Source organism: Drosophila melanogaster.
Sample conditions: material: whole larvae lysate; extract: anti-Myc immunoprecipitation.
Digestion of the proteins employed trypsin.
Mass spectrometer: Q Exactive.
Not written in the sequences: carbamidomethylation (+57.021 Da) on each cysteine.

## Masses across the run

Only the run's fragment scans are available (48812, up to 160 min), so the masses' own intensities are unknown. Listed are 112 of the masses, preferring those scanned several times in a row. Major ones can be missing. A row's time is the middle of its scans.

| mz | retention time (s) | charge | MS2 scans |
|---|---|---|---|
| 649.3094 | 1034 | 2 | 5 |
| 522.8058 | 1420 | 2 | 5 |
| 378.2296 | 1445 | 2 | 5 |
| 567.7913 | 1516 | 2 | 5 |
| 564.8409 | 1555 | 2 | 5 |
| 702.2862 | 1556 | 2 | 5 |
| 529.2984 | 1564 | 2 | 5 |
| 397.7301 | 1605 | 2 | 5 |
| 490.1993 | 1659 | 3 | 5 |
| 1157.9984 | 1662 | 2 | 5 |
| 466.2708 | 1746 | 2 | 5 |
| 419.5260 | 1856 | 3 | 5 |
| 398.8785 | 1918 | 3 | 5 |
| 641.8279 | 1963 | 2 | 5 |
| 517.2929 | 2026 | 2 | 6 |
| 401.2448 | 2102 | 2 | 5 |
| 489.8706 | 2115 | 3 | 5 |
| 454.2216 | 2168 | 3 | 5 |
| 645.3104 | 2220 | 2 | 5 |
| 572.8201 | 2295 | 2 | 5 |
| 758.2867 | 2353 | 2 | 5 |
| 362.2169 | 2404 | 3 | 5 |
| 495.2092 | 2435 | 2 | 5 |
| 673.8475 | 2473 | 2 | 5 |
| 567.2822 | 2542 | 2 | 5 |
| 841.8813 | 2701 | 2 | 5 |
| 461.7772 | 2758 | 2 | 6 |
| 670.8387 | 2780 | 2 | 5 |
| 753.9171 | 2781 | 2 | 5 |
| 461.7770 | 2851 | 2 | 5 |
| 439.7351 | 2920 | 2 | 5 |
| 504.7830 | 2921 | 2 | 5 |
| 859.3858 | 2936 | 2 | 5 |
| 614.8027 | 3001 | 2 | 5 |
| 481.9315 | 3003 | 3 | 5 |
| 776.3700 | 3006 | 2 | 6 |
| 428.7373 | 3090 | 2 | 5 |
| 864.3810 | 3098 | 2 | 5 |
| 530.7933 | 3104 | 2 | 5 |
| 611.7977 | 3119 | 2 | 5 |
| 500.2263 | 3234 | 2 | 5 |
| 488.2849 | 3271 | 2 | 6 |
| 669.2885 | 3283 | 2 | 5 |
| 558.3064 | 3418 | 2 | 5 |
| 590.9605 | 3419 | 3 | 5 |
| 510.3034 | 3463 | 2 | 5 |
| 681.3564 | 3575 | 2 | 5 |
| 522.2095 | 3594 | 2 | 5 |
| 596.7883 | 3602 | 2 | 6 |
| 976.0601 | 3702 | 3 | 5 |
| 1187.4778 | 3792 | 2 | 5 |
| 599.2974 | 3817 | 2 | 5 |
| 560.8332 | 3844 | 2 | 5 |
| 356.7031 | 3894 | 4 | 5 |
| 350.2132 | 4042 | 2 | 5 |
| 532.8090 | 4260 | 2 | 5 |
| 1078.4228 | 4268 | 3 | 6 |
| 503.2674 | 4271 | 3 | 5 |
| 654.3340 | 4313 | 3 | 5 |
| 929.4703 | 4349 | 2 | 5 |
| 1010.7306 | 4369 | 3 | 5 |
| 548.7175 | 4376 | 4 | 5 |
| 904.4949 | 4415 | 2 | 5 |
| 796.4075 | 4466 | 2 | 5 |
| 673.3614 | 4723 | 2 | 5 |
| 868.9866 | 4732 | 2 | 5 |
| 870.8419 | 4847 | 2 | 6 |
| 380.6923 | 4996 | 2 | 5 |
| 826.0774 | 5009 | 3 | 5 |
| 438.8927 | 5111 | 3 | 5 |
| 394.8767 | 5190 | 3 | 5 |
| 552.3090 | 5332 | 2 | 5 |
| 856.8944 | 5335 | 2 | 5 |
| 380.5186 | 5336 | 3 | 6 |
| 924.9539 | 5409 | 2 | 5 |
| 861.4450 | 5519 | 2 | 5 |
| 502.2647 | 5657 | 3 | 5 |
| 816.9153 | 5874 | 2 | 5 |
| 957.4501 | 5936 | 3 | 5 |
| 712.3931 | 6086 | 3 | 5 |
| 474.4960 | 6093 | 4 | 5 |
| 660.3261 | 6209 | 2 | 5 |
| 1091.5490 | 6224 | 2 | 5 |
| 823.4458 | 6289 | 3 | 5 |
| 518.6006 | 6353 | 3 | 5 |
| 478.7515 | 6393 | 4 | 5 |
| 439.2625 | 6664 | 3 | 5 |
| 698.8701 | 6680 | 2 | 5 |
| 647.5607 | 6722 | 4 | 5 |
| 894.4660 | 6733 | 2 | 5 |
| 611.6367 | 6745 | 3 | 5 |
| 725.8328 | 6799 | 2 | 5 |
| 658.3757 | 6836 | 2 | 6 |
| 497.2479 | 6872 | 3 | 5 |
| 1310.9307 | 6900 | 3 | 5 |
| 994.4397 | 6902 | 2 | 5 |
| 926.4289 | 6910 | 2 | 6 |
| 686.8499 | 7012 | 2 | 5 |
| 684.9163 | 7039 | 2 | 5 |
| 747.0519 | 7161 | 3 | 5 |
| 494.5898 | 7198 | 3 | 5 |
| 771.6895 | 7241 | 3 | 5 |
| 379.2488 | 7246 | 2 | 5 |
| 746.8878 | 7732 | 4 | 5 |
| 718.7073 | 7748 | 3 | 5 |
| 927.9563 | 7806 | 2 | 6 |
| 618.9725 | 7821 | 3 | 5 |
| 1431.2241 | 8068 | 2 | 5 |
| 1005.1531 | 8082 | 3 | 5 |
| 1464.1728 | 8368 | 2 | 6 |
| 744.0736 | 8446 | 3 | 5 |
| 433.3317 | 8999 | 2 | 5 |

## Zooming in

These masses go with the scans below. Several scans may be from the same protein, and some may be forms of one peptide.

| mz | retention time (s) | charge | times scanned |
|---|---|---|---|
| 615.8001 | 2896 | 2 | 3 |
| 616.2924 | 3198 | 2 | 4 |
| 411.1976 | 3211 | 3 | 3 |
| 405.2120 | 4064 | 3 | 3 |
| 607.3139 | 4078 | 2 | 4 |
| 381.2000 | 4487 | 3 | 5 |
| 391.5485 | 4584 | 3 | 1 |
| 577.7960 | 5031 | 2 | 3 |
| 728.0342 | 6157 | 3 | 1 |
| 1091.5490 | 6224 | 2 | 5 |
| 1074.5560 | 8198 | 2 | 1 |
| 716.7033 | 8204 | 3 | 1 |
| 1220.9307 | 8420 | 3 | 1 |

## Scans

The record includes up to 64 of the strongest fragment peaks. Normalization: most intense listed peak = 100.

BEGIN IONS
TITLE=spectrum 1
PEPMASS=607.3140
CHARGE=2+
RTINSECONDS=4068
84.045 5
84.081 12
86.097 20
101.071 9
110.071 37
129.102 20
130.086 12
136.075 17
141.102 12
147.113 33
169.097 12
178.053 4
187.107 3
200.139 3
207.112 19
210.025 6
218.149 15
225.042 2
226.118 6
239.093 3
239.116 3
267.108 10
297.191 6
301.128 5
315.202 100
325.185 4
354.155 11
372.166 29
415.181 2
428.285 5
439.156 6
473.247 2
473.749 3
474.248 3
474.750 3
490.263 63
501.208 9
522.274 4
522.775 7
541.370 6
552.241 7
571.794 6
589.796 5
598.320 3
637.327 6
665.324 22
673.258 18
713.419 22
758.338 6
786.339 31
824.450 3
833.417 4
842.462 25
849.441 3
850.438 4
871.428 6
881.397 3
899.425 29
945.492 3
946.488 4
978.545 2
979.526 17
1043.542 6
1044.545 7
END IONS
Marked peaks: 147.113 y1, 218.149 y2, 315.202 y3, 428.285 y4, 541.370 y5, 713.419 y7, 842.462 y8, 979.526 y9, 490.263 y9 2+, 571.794 y10 2+, 372.166 b3, 501.208 b4, 673.258 b6, 786.339 b7, 899.425 b8, 129.102 y1-H2O, 130.086 y1-NH3, 200.139 y2-H2O, 297.191 y3-H2O, 824.450 y8-H2O, 354.155 b3-H2O, 207.112 a2, 871.428 a8, 141.102 internal PA-CO, 169.097 internal PA, 239.116 internal HE-CO, 267.108 internal HE, 301.128 internal YH, 415.181 internal EGDL, 439.156 internal HEGD, 84.045 immonium E-H2O, 84.081 immonium K-NH3, 86.097 immonium L/I, 110.071 immonium H, 136.075 immonium Y
Call: AYHEGDLLPAK
Chance of being right: 99%
Runners-up: none close
Source protein: RE03883p (Dmel\CG13321, Q7JZZ3)

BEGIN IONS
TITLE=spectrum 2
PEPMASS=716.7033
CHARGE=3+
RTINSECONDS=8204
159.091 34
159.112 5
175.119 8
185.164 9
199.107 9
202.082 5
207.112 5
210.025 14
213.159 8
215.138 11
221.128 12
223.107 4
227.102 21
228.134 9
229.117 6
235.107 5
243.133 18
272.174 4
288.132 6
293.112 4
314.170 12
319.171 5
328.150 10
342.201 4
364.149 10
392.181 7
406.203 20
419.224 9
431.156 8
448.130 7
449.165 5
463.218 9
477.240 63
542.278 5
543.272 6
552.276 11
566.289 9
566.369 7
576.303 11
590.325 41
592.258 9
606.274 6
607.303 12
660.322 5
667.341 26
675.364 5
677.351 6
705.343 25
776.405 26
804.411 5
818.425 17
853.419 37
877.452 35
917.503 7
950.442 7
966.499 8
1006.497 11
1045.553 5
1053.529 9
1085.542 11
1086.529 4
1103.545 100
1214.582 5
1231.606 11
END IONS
Marked peaks: 175.119 y1, 319.171 y3, 406.203 y4, 590.325 y6, 776.405 y7, 877.452 y8, 1006.497 y9, 1103.545 y10, 552.276 y10 2+, 1231.606 y11, 243.133 b2, 314.170 b3, 477.240 b4, 606.274 b5, 705.343 b6, 818.425 b7, 917.503 b8, 1045.553 b9, 1085.542 y10-H2O, 1086.529 y10-NH3, 543.272 y10-H2O 2+, 1214.582 y11-NH3, 607.303 y11-H2O 2+, 215.138 a2, 677.351 a6, 185.164 internal VL-CO, 199.107 internal PE-CO, 207.112 internal AY-CO, 213.159 internal VL, 227.102 internal PE, 228.134 internal VQ, 229.117 internal EV, 235.107 internal AY, 288.132 internal TW, 293.112 internal YE, 328.150 internal PET, 342.201 internal EVL, 364.149 internal EAY, 392.181 internal YEV, 463.218 internal AYEV, 159.091 immonium W
Call: LEAYEVLVQPETWIASSGR
Chance of being right: 99%
Runners-up: none close
Source protein: RE03883p (Dmel\CG13321, Q7JZZ3)

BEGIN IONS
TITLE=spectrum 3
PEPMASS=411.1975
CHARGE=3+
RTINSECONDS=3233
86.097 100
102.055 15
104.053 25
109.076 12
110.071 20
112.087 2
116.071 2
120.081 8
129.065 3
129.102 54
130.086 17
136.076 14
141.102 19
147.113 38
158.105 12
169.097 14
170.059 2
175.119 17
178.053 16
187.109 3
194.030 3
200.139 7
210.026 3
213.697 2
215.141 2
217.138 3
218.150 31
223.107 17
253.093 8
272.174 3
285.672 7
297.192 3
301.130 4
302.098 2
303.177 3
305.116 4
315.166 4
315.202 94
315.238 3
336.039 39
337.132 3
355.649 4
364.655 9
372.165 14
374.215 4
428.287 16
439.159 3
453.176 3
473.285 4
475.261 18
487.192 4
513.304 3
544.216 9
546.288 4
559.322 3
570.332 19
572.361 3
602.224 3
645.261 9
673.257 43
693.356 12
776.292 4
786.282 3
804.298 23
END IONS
Marked peaks: 147.113 y1, 218.150 y2, 315.202 y3, 158.105 y3 2+, 428.287 y4, 559.322 y5, 372.165 b3, 487.192 b4, 544.216 b5, 673.257 b6, 337.132 b6 2+, 804.298 b7, 129.102 y1-H2O, 130.086 y1-NH3, 200.139 y2-H2O, 297.192 y3-H2O, 786.282 b7-H2O, 645.261 a6, 141.102 internal PA-CO, 169.097 internal PA, 253.093 internal HN[+0.9840], 301.130 internal YH, 302.098 internal N[+0.9840]GE, 439.159 internal HN[+0.9840]GE, 86.097 immonium L/I, 102.055 immonium E, 104.053 immonium M, 110.071 immonium H, 136.076 immonium Y
Call: AYHN[+0.9840]GEMLPAK
Chance of being right: 98%
Runners-up: none close
Source protein: RE03883p (Dmel\CG13321, Q7JZZ3)

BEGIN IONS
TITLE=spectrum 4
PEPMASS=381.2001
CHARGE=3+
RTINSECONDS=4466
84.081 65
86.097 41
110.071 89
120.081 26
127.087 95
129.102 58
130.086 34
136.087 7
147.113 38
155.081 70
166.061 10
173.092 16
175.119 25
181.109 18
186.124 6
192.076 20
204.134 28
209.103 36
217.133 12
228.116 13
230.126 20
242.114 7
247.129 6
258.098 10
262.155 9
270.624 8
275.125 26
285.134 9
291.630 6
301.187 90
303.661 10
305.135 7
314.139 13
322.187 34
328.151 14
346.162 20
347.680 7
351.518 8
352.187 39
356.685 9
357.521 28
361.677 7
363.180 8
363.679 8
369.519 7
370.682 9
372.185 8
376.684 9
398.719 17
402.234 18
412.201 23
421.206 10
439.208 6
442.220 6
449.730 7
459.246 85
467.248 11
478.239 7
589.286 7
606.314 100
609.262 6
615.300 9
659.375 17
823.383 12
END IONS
Marked peaks: 147.113 y1, 204.134 y2, 301.187 y3, 402.234 y4, 659.375 y7, 398.719 y8 2+, 467.248 y9 2+, 357.521 y10 3+, 209.103 b2, 346.162 b3, 242.114 b4 2+, 270.624 b5 2+, 314.139 b6 2+, 370.682 b7 2+, 421.206 b8 2+, 129.102 y1-H2O, 130.086 y1-NH3, 186.124 y2-H2O, 328.151 b3-H2O, 609.262 b6-H2O, 305.135 b6-H2O 2+, 361.677 b7-H2O 2+, 412.201 b8-H2O 2+, 181.109 a2, 84.081 immonium K-NH3, 86.097 immonium L/I, 110.071 immonium H
Call: AHHHGSLTPGK
Chance of being right: 99%
Runners-up: none close
Source protein: RE03883p (Dmel\CG13321, Q7JZZ3)

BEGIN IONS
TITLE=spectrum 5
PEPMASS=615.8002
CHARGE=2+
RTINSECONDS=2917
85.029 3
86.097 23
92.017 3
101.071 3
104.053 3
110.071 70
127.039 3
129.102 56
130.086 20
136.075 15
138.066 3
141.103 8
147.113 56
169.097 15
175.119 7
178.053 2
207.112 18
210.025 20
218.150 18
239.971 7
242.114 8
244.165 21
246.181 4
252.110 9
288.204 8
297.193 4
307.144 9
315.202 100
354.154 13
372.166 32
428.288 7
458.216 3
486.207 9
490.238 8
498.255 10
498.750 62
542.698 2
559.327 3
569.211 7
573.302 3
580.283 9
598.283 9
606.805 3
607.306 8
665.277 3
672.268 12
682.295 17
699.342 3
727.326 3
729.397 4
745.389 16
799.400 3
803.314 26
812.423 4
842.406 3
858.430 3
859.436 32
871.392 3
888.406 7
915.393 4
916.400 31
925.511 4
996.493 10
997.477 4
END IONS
Against scan 3, this peptide measures about 0.98 Da lighter. Shared peaks include scan 3's b3, y1, y2, y3, y4 and y5. Moved by the same mass: that scan's b4 to 486.207, b6 to 672.268, b7 to 803.314.
Marked peaks: 147.113 y1, 218.150 y2, 315.202 y3, 428.288 y4, 559.327 y5, 745.389 y7, 859.436 y8, 996.493 y9, 498.750 y9 2+, 580.283 y10 2+, 372.166 b3, 486.207 b4, 672.268 b6, 803.314 b7, 916.400 b8, 129.102 y1-H2O, 130.086 y1-NH3, 297.193 y3-H2O, 842.406 y8-NH3, 490.238 y9-NH3 2+, 354.154 b3-H2O, 207.112 a2, 458.216 a4, 888.406 a8, 141.103 internal PA-CO, 169.097 internal PA, 252.110 internal HN, 86.097 immonium L/I, 104.053 immonium M, 110.071 immonium H, 136.075 immonium Y
Call: AYHNGEMLPAK
Chance of being right: 99%
Runners-up: none close
Source protein: RE03883p (Dmel\CG13321, Q7JZZ3)

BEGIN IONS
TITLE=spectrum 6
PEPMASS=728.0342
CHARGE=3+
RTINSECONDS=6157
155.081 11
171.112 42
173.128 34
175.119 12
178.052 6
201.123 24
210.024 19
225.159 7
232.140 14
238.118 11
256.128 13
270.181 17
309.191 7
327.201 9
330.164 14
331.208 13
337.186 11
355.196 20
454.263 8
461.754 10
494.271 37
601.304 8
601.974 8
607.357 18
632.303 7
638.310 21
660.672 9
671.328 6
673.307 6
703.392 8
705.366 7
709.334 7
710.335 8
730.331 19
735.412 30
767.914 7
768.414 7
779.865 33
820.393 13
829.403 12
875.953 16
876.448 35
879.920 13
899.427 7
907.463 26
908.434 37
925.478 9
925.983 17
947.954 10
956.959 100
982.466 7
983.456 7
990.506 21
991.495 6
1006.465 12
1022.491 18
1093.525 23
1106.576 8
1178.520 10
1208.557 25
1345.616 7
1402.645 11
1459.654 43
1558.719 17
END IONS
Marked peaks: 175.119 y1, 232.140 y2, 331.208 y3, 494.271 y4, 607.357 y5, 735.412 y6, 907.463 y8, 1022.491 y9, 1093.525 y10, 1208.557 y11, 1345.616 y12, 673.307 y12 2+, 1402.645 y13, 1459.654 y14, 730.331 y14 2+, 1558.719 y15, 779.865 y15 2+, 829.403 y16 2+, 879.920 y17 2+, 908.434 y18 2+, 956.959 y19 2+, 638.310 y19 3+, 671.328 y20 3+, 171.112 b2, 270.181 b3, 820.393 y16-H2O 2+, 899.427 y18-H2O 2+, 947.954 y19-H2O 2+, 155.081 internal PG, 173.128 internal TV-CO, 201.123 internal TV, 238.118 internal PGT-H2O, 256.128 internal PGT, 355.196 internal VPGT, 454.263 internal PGTVV
Call: GIVPGTVVGGHDADGDQIYVGR
Chance of being right: 99%
Runners-up: none close
Source protein: RE03883p (Dmel\CG13321, Q7JZZ3)

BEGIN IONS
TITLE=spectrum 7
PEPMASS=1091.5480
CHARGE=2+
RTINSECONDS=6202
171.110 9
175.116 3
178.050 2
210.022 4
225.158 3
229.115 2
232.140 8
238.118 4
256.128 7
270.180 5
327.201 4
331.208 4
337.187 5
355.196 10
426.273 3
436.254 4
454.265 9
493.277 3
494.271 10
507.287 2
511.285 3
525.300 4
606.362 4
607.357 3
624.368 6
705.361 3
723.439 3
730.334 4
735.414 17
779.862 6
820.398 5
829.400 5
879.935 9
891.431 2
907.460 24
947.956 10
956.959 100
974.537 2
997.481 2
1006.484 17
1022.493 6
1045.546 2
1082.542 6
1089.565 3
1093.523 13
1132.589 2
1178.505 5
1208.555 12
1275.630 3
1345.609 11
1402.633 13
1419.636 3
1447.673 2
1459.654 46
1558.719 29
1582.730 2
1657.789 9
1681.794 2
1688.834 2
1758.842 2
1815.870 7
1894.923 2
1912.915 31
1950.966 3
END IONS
The same neutral mass as scan 6, in a different charge state. Shared peaks include that scan's y13, y14, y14 2+, y15, y15 2+, y16 2+, y17 2+ and y19 2+.
Marked peaks: 175.116 y1, 232.140 y2, 331.208 y3, 494.271 y4, 607.357 y5, 735.414 y6, 907.460 y8, 1022.493 y9, 1093.523 y10, 1208.555 y11, 1345.609 y12, 1402.633 y13, 1459.654 y14, 730.334 y14 2+, 1558.719 y15, 779.862 y15 2+, 1657.789 y16, 829.400 y16 2+, 1758.842 y17, 879.935 y17 2+, 1815.870 y18, 1912.915 y19, 956.959 y19 2+, 1006.484 y20 2+, 171.110 b2, 270.180 b3, 525.300 b6, 624.368 b7, 723.439 b8, 974.537 b11, 1089.565 b12, 1275.630 b14, 1447.673 b16, 1688.834 b18, 1950.966 b20, 820.398 y16-H2O 2+, 1894.923 y19-H2O, 947.956 y19-H2O 2+, 997.481 y20-H2O 2+, 507.287 b6-H2O, 606.362 b7-H2O, 1082.542 precursor-H2O 2+, 238.118 internal PGT-H2O, 256.128 internal PGT, 355.196 internal VPGT, 454.265 internal PGTVV, 511.285 internal PGTVVG
Call: GIVPGTVVGGHDADGDQIYVGR
Chance of being right: 99%
Runners-up: none close
Source protein: RE03883p (Dmel\CG13321, Q7JZZ3)

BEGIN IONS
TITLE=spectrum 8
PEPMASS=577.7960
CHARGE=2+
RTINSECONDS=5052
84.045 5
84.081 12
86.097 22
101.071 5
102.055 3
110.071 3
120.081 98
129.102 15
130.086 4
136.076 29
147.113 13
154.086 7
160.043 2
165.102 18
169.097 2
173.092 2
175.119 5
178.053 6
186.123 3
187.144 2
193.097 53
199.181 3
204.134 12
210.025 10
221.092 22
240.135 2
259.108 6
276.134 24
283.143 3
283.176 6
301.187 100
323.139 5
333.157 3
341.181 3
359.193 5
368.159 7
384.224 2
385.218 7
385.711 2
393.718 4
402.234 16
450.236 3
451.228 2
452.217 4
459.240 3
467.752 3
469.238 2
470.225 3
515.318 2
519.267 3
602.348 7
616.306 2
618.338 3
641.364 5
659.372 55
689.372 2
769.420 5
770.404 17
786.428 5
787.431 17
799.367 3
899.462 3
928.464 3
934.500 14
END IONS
Marked peaks: 147.113 y1, 204.134 y2, 301.187 y3, 402.234 y4, 515.318 y5, 602.348 y6, 659.372 y7, 787.431 y8, 934.500 y9, 467.752 y9 2+, 221.092 b2, 368.159 b3, 129.102 y1-H2O, 130.086 y1-NH3, 186.123 y2-H2O, 283.176 y3-H2O, 384.224 y4-H2O, 641.364 y7-H2O, 769.420 y8-H2O, 770.404 y8-NH3, 459.240 y9-NH3 2+, 193.097 a2, 276.134 internal FQ, 333.157 internal FQG, 359.193 internal GSLT, 84.045 immonium Q-NH3, 84.081 immonium K-NH3, 86.097 immonium L/I, 101.071 immonium Q, 120.081 immonium F, 136.076 immonium Y
Call: GYFQGSLTPGK
Chance of being right: 99%
Runners-up: none close
Source protein: RE03883p (Dmel\CG13321, Q7JZZ3)

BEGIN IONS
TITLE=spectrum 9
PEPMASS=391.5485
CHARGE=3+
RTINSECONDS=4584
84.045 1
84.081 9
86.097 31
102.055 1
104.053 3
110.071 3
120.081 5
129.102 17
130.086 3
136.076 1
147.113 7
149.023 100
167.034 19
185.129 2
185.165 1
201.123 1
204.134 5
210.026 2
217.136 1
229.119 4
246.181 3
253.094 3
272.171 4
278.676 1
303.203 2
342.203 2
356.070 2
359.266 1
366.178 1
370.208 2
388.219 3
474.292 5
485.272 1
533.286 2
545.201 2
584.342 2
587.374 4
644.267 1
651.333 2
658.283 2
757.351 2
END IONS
Marked peaks: 204.134 y2, 303.203 y3, 229.119 b2, 366.178 b3, 658.283 b5, 757.351 b6, 201.123 a2, 342.203 internal EVL, 545.201 internal DHYE, 84.045 immonium E-H2O, 84.081 immonium K-NH3, 86.097 immonium L/I, 102.055 immonium E, 110.071 immonium H, 136.076 immonium Y
Call: IDHYEVLVKG
Chance of being right: 99%
Runners-up: none close
Source protein: RE03883p (Dmel\CG13321, Q7JZZ3)

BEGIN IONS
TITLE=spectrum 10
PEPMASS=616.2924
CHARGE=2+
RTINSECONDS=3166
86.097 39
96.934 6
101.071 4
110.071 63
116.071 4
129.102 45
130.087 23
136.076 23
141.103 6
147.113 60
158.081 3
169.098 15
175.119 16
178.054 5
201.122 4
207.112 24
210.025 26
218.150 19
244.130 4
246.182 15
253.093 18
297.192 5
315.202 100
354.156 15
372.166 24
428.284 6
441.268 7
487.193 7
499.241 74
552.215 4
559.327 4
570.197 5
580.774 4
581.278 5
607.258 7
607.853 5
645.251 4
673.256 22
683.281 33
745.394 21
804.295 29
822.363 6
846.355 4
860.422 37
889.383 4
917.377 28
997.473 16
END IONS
Same neutral mass as scan 3, in a different charge state. Recurring here: that scan's b4, b6, b7, y1, y2, y3, y4 and y5.
Marked peaks: 147.113 y1, 218.150 y2, 315.202 y3, 428.284 y4, 559.327 y5, 745.394 y7, 860.422 y8, 997.473 y9, 499.241 y9 2+, 580.774 y10 2+, 372.166 b3, 487.193 b4, 673.256 b6, 804.295 b7, 917.377 b8, 129.102 y1-H2O, 130.087 y1-NH3, 201.122 y2-NH3, 297.192 y3-H2O, 354.156 b3-H2O, 207.112 a2, 889.383 a8, 141.103 internal PA-CO, 169.098 internal PA, 253.093 internal HN[+0.9840], 86.097 immonium L/I, 110.071 immonium H, 136.076 immonium Y, 581.278 y10 2+ iso1
Call: AYHN[+0.9840]GEMLPAK
Chance of being right: 99%
Runners-up: none close
Source protein: RE03883p (Dmel\CG13321, Q7JZZ3)

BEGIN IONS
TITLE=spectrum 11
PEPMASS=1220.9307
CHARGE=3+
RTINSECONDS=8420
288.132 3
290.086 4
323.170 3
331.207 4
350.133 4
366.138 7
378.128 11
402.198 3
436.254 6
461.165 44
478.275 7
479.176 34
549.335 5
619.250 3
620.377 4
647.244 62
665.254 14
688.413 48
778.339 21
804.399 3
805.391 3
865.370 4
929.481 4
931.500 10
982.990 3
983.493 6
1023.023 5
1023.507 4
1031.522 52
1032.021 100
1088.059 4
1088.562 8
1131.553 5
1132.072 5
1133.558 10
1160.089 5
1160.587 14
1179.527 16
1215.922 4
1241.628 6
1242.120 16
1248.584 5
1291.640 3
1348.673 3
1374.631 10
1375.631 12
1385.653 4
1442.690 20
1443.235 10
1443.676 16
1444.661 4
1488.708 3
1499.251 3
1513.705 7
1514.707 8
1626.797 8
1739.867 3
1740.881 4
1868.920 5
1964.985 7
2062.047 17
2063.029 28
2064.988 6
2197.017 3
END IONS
Marked peaks: 331.207 y3, 478.275 y4, 688.413 y6, 931.500 y8, 1133.558 y10, 1248.584 y11, 1385.653 y12, 1513.705 y14, 1626.797 y15, 1739.867 y16, 1964.985 y19, 982.990 y19 2+, 2062.047 y20, 1031.522 y20 2+, 1088.059 y21 2+, 1160.089 y23 2+, 1241.628 y24 2+, 378.128 b3, 479.176 b4, 665.254 b5, 778.339 b6, 865.370 b7, 1179.527 b10, 805.391 y15-NH3 2+, 461.165 b4-H2O, 647.244 b5-H2O, 350.133 a3, 288.132 internal TW, 323.170 internal PPGA, 402.198 internal STNV, 436.254 internal PPGAI, 549.335 internal PPGAIL, 983.493 y19 2+ iso1, 1032.021 y20 2+ iso1, 1088.562 y21 2+ iso1, 1242.120 y24 2+ iso1, 1514.707 y14 iso1, 1740.881 y16 iso1
Call: [+42.0106]-GDYTWISTNVYGSLPPGAILAGHDSDQDPIFVGR
Chance of being right: 99%
Runners-up: none close
Source protein: RE03883p (Dmel\CG13321, Q7JZZ3)

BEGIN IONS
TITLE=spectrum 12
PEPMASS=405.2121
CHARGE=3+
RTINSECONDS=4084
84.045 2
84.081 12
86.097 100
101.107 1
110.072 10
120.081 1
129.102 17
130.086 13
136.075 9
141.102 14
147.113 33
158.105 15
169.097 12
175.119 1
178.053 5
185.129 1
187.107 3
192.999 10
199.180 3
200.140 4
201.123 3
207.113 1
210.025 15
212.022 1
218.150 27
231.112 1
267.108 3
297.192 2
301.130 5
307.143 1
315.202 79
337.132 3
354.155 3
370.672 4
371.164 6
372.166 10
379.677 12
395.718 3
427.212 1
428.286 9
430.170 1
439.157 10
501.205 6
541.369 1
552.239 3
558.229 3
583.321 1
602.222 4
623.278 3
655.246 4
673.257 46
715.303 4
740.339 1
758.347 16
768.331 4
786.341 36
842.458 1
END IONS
The same neutral mass as scan 1, at another charge and at about the same time. Recurring here: that scan's b6, b7, y1, y2, y3, y4, y5 and y8.
Marked peaks: 147.113 y1, 218.150 y2, 315.202 y3, 158.105 y3 2+, 428.286 y4, 541.369 y5, 842.458 y8, 372.166 b3, 501.205 b4, 558.229 b5, 673.257 b6, 337.132 b6 2+, 786.341 b7, 129.102 y1-H2O, 130.086 y1-NH3, 200.140 y2-H2O, 201.123 y2-NH3, 297.192 y3-H2O, 354.155 b3-H2O, 655.246 b6-H2O, 768.331 b7-H2O, 207.113 a2, 758.347 a7, 141.102 internal PA-CO, 169.097 internal PA, 267.108 internal HE, 301.130 internal YH, 430.170 internal YHE, 439.157 internal HEGD, 84.045 immonium E-H2O, 84.081 immonium K-NH3, 86.097 immonium L/I, 101.107 immonium K, 110.072 immonium H, 136.075 immonium Y
Call: AYHEGDLLPAK
Chance of being right: 99%
Runners-up: none close
Source protein: RE03883p (Dmel\CG13321, Q7JZZ3)

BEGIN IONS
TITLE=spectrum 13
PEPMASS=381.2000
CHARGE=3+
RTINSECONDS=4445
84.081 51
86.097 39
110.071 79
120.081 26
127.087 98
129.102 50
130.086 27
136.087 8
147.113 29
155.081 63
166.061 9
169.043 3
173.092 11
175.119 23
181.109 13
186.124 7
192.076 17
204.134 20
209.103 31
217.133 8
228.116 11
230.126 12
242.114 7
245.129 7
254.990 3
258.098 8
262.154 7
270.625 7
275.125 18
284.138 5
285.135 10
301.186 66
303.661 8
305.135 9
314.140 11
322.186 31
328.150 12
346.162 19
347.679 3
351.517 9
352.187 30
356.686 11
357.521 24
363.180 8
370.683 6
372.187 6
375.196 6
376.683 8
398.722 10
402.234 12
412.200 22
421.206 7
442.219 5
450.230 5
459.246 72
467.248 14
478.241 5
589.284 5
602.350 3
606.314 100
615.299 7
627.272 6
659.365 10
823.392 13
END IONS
The same precursor as scan 4 and at about the same time. Shared peaks include that scan's y1, y2, y3, y4, y7, y8 2+, y9 2+ and y10 3+.
Marked peaks: 147.113 y1, 204.134 y2, 301.186 y3, 402.234 y4, 602.350 y6, 659.365 y7, 398.722 y8 2+, 467.248 y9 2+, 357.521 y10 3+, 209.103 b2, 346.162 b3, 242.114 b4 2+, 270.625 b5 2+, 627.272 b6, 314.140 b6 2+, 370.683 b7 2+, 421.206 b8 2+, 129.102 y1-H2O, 130.086 y1-NH3, 186.124 y2-H2O, 328.150 b3-H2O, 305.135 b6-H2O 2+, 823.392 b8-H2O, 412.200 b8-H2O 2+, 181.109 a2, 375.196 precursor-H2O 3+, 84.081 immonium K-NH3, 86.097 immonium L/I, 110.071 immonium H
Call: AHHHGSLTPGK
Chance of being right: 99%
Runners-up: none close
Source protein: RE03883p (Dmel\CG13321, Q7JZZ3)

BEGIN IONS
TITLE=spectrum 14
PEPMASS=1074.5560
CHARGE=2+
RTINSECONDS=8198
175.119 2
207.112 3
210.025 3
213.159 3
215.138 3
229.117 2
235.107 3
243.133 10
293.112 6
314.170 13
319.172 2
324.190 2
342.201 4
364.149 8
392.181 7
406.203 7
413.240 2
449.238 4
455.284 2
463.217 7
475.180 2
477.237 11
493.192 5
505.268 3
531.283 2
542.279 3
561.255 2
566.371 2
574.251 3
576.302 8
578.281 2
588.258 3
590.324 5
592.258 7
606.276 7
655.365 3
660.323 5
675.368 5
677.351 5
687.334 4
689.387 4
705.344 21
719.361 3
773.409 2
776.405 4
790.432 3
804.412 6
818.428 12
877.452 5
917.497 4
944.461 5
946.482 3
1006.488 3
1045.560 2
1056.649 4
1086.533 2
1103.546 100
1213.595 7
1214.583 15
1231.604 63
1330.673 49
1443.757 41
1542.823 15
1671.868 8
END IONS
The same neutral mass as scan 2, in a different charge state and at about the same time. Shared peaks include scan 2's y3, y4, y6, y7, y8, y9, y10 and y11.
Marked peaks: 175.119 y1, 319.172 y3, 406.203 y4, 590.324 y6, 776.405 y7, 877.452 y8, 1006.488 y9, 1103.546 y10, 1231.604 y11, 1330.673 y12, 1443.757 y13, 1542.823 y14, 243.133 b2, 314.170 b3, 477.237 b4, 606.276 b5, 705.344 b6, 818.428 b7, 917.497 b8, 1045.560 b9, 1671.868 b14, 1213.595 y11-H2O, 1214.583 y11-NH3, 687.334 b6-H2O, 215.138 a2, 449.238 a4, 578.281 a5, 677.351 a6, 790.432 a7, 207.112 internal AY-CO, 213.159 internal VL, 229.117 internal EV, 235.107 internal AY, 293.112 internal YE, 324.190 internal EVL-H2O, 342.201 internal EVL, 364.149 internal EAY, 392.181 internal YEV, 463.217 internal AYEV, 493.192 internal EAYE, 505.268 internal YEVL
Call: LEAYEVLVQPETWIASSGR
Chance of being right: 99%
Runners-up: none close
Source protein: RE03883p (Dmel\CG13321, Q7JZZ3)

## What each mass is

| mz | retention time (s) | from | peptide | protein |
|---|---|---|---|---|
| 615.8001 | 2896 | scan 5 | AYHNGEMLPAK | RE03883p (Q7JZZ3) |
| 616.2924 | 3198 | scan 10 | AYHN[+0.9840]GEMLPAK | RE03883p (Q7JZZ3) |
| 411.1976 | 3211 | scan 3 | AYHN[+0.9840]GEMLPAK | RE03883p (Q7JZZ3) |
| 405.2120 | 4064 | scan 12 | AYHEGDLLPAK | RE03883p (Q7JZZ3) |
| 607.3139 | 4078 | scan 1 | AYHEGDLLPAK | RE03883p (Q7JZZ3) |
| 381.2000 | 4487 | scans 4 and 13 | AHHHGSLTPGK | RE03883p (Q7JZZ3) |
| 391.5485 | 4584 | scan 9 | IDHYEVLVKG | RE03883p (Q7JZZ3) |
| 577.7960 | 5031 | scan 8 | GYFQGSLTPGK | RE03883p (Q7JZZ3) |
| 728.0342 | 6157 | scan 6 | GIVPGTVVGGHDADGDQIYVGR | RE03883p (Q7JZZ3) |
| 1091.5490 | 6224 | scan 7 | GIVPGTVVGGHDADGDQIYVGR | RE03883p (Q7JZZ3) |
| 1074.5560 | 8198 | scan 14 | LEAYEVLVQPETWIASSGR | RE03883p (Q7JZZ3) |
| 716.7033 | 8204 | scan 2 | LEAYEVLVQPETWIASSGR | RE03883p (Q7JZZ3) |
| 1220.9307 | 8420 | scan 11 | [+42.0106]-GDYTWISTNVYGSLPPGAILAGHDSDQDPIFVGR | RE03883p (Q7JZZ3) |

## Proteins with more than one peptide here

- Scans 1, 2, 3, 4, 5, 6, 7, 8, 9, 10, 11, 12, 13 and 14: 8 peptides of RE03883p (Dmel\CG13321, Q7JZZ3). These scans cover residues 2-46, 107-117, 136-187, 248-258 and 277-286 of its 286 residues.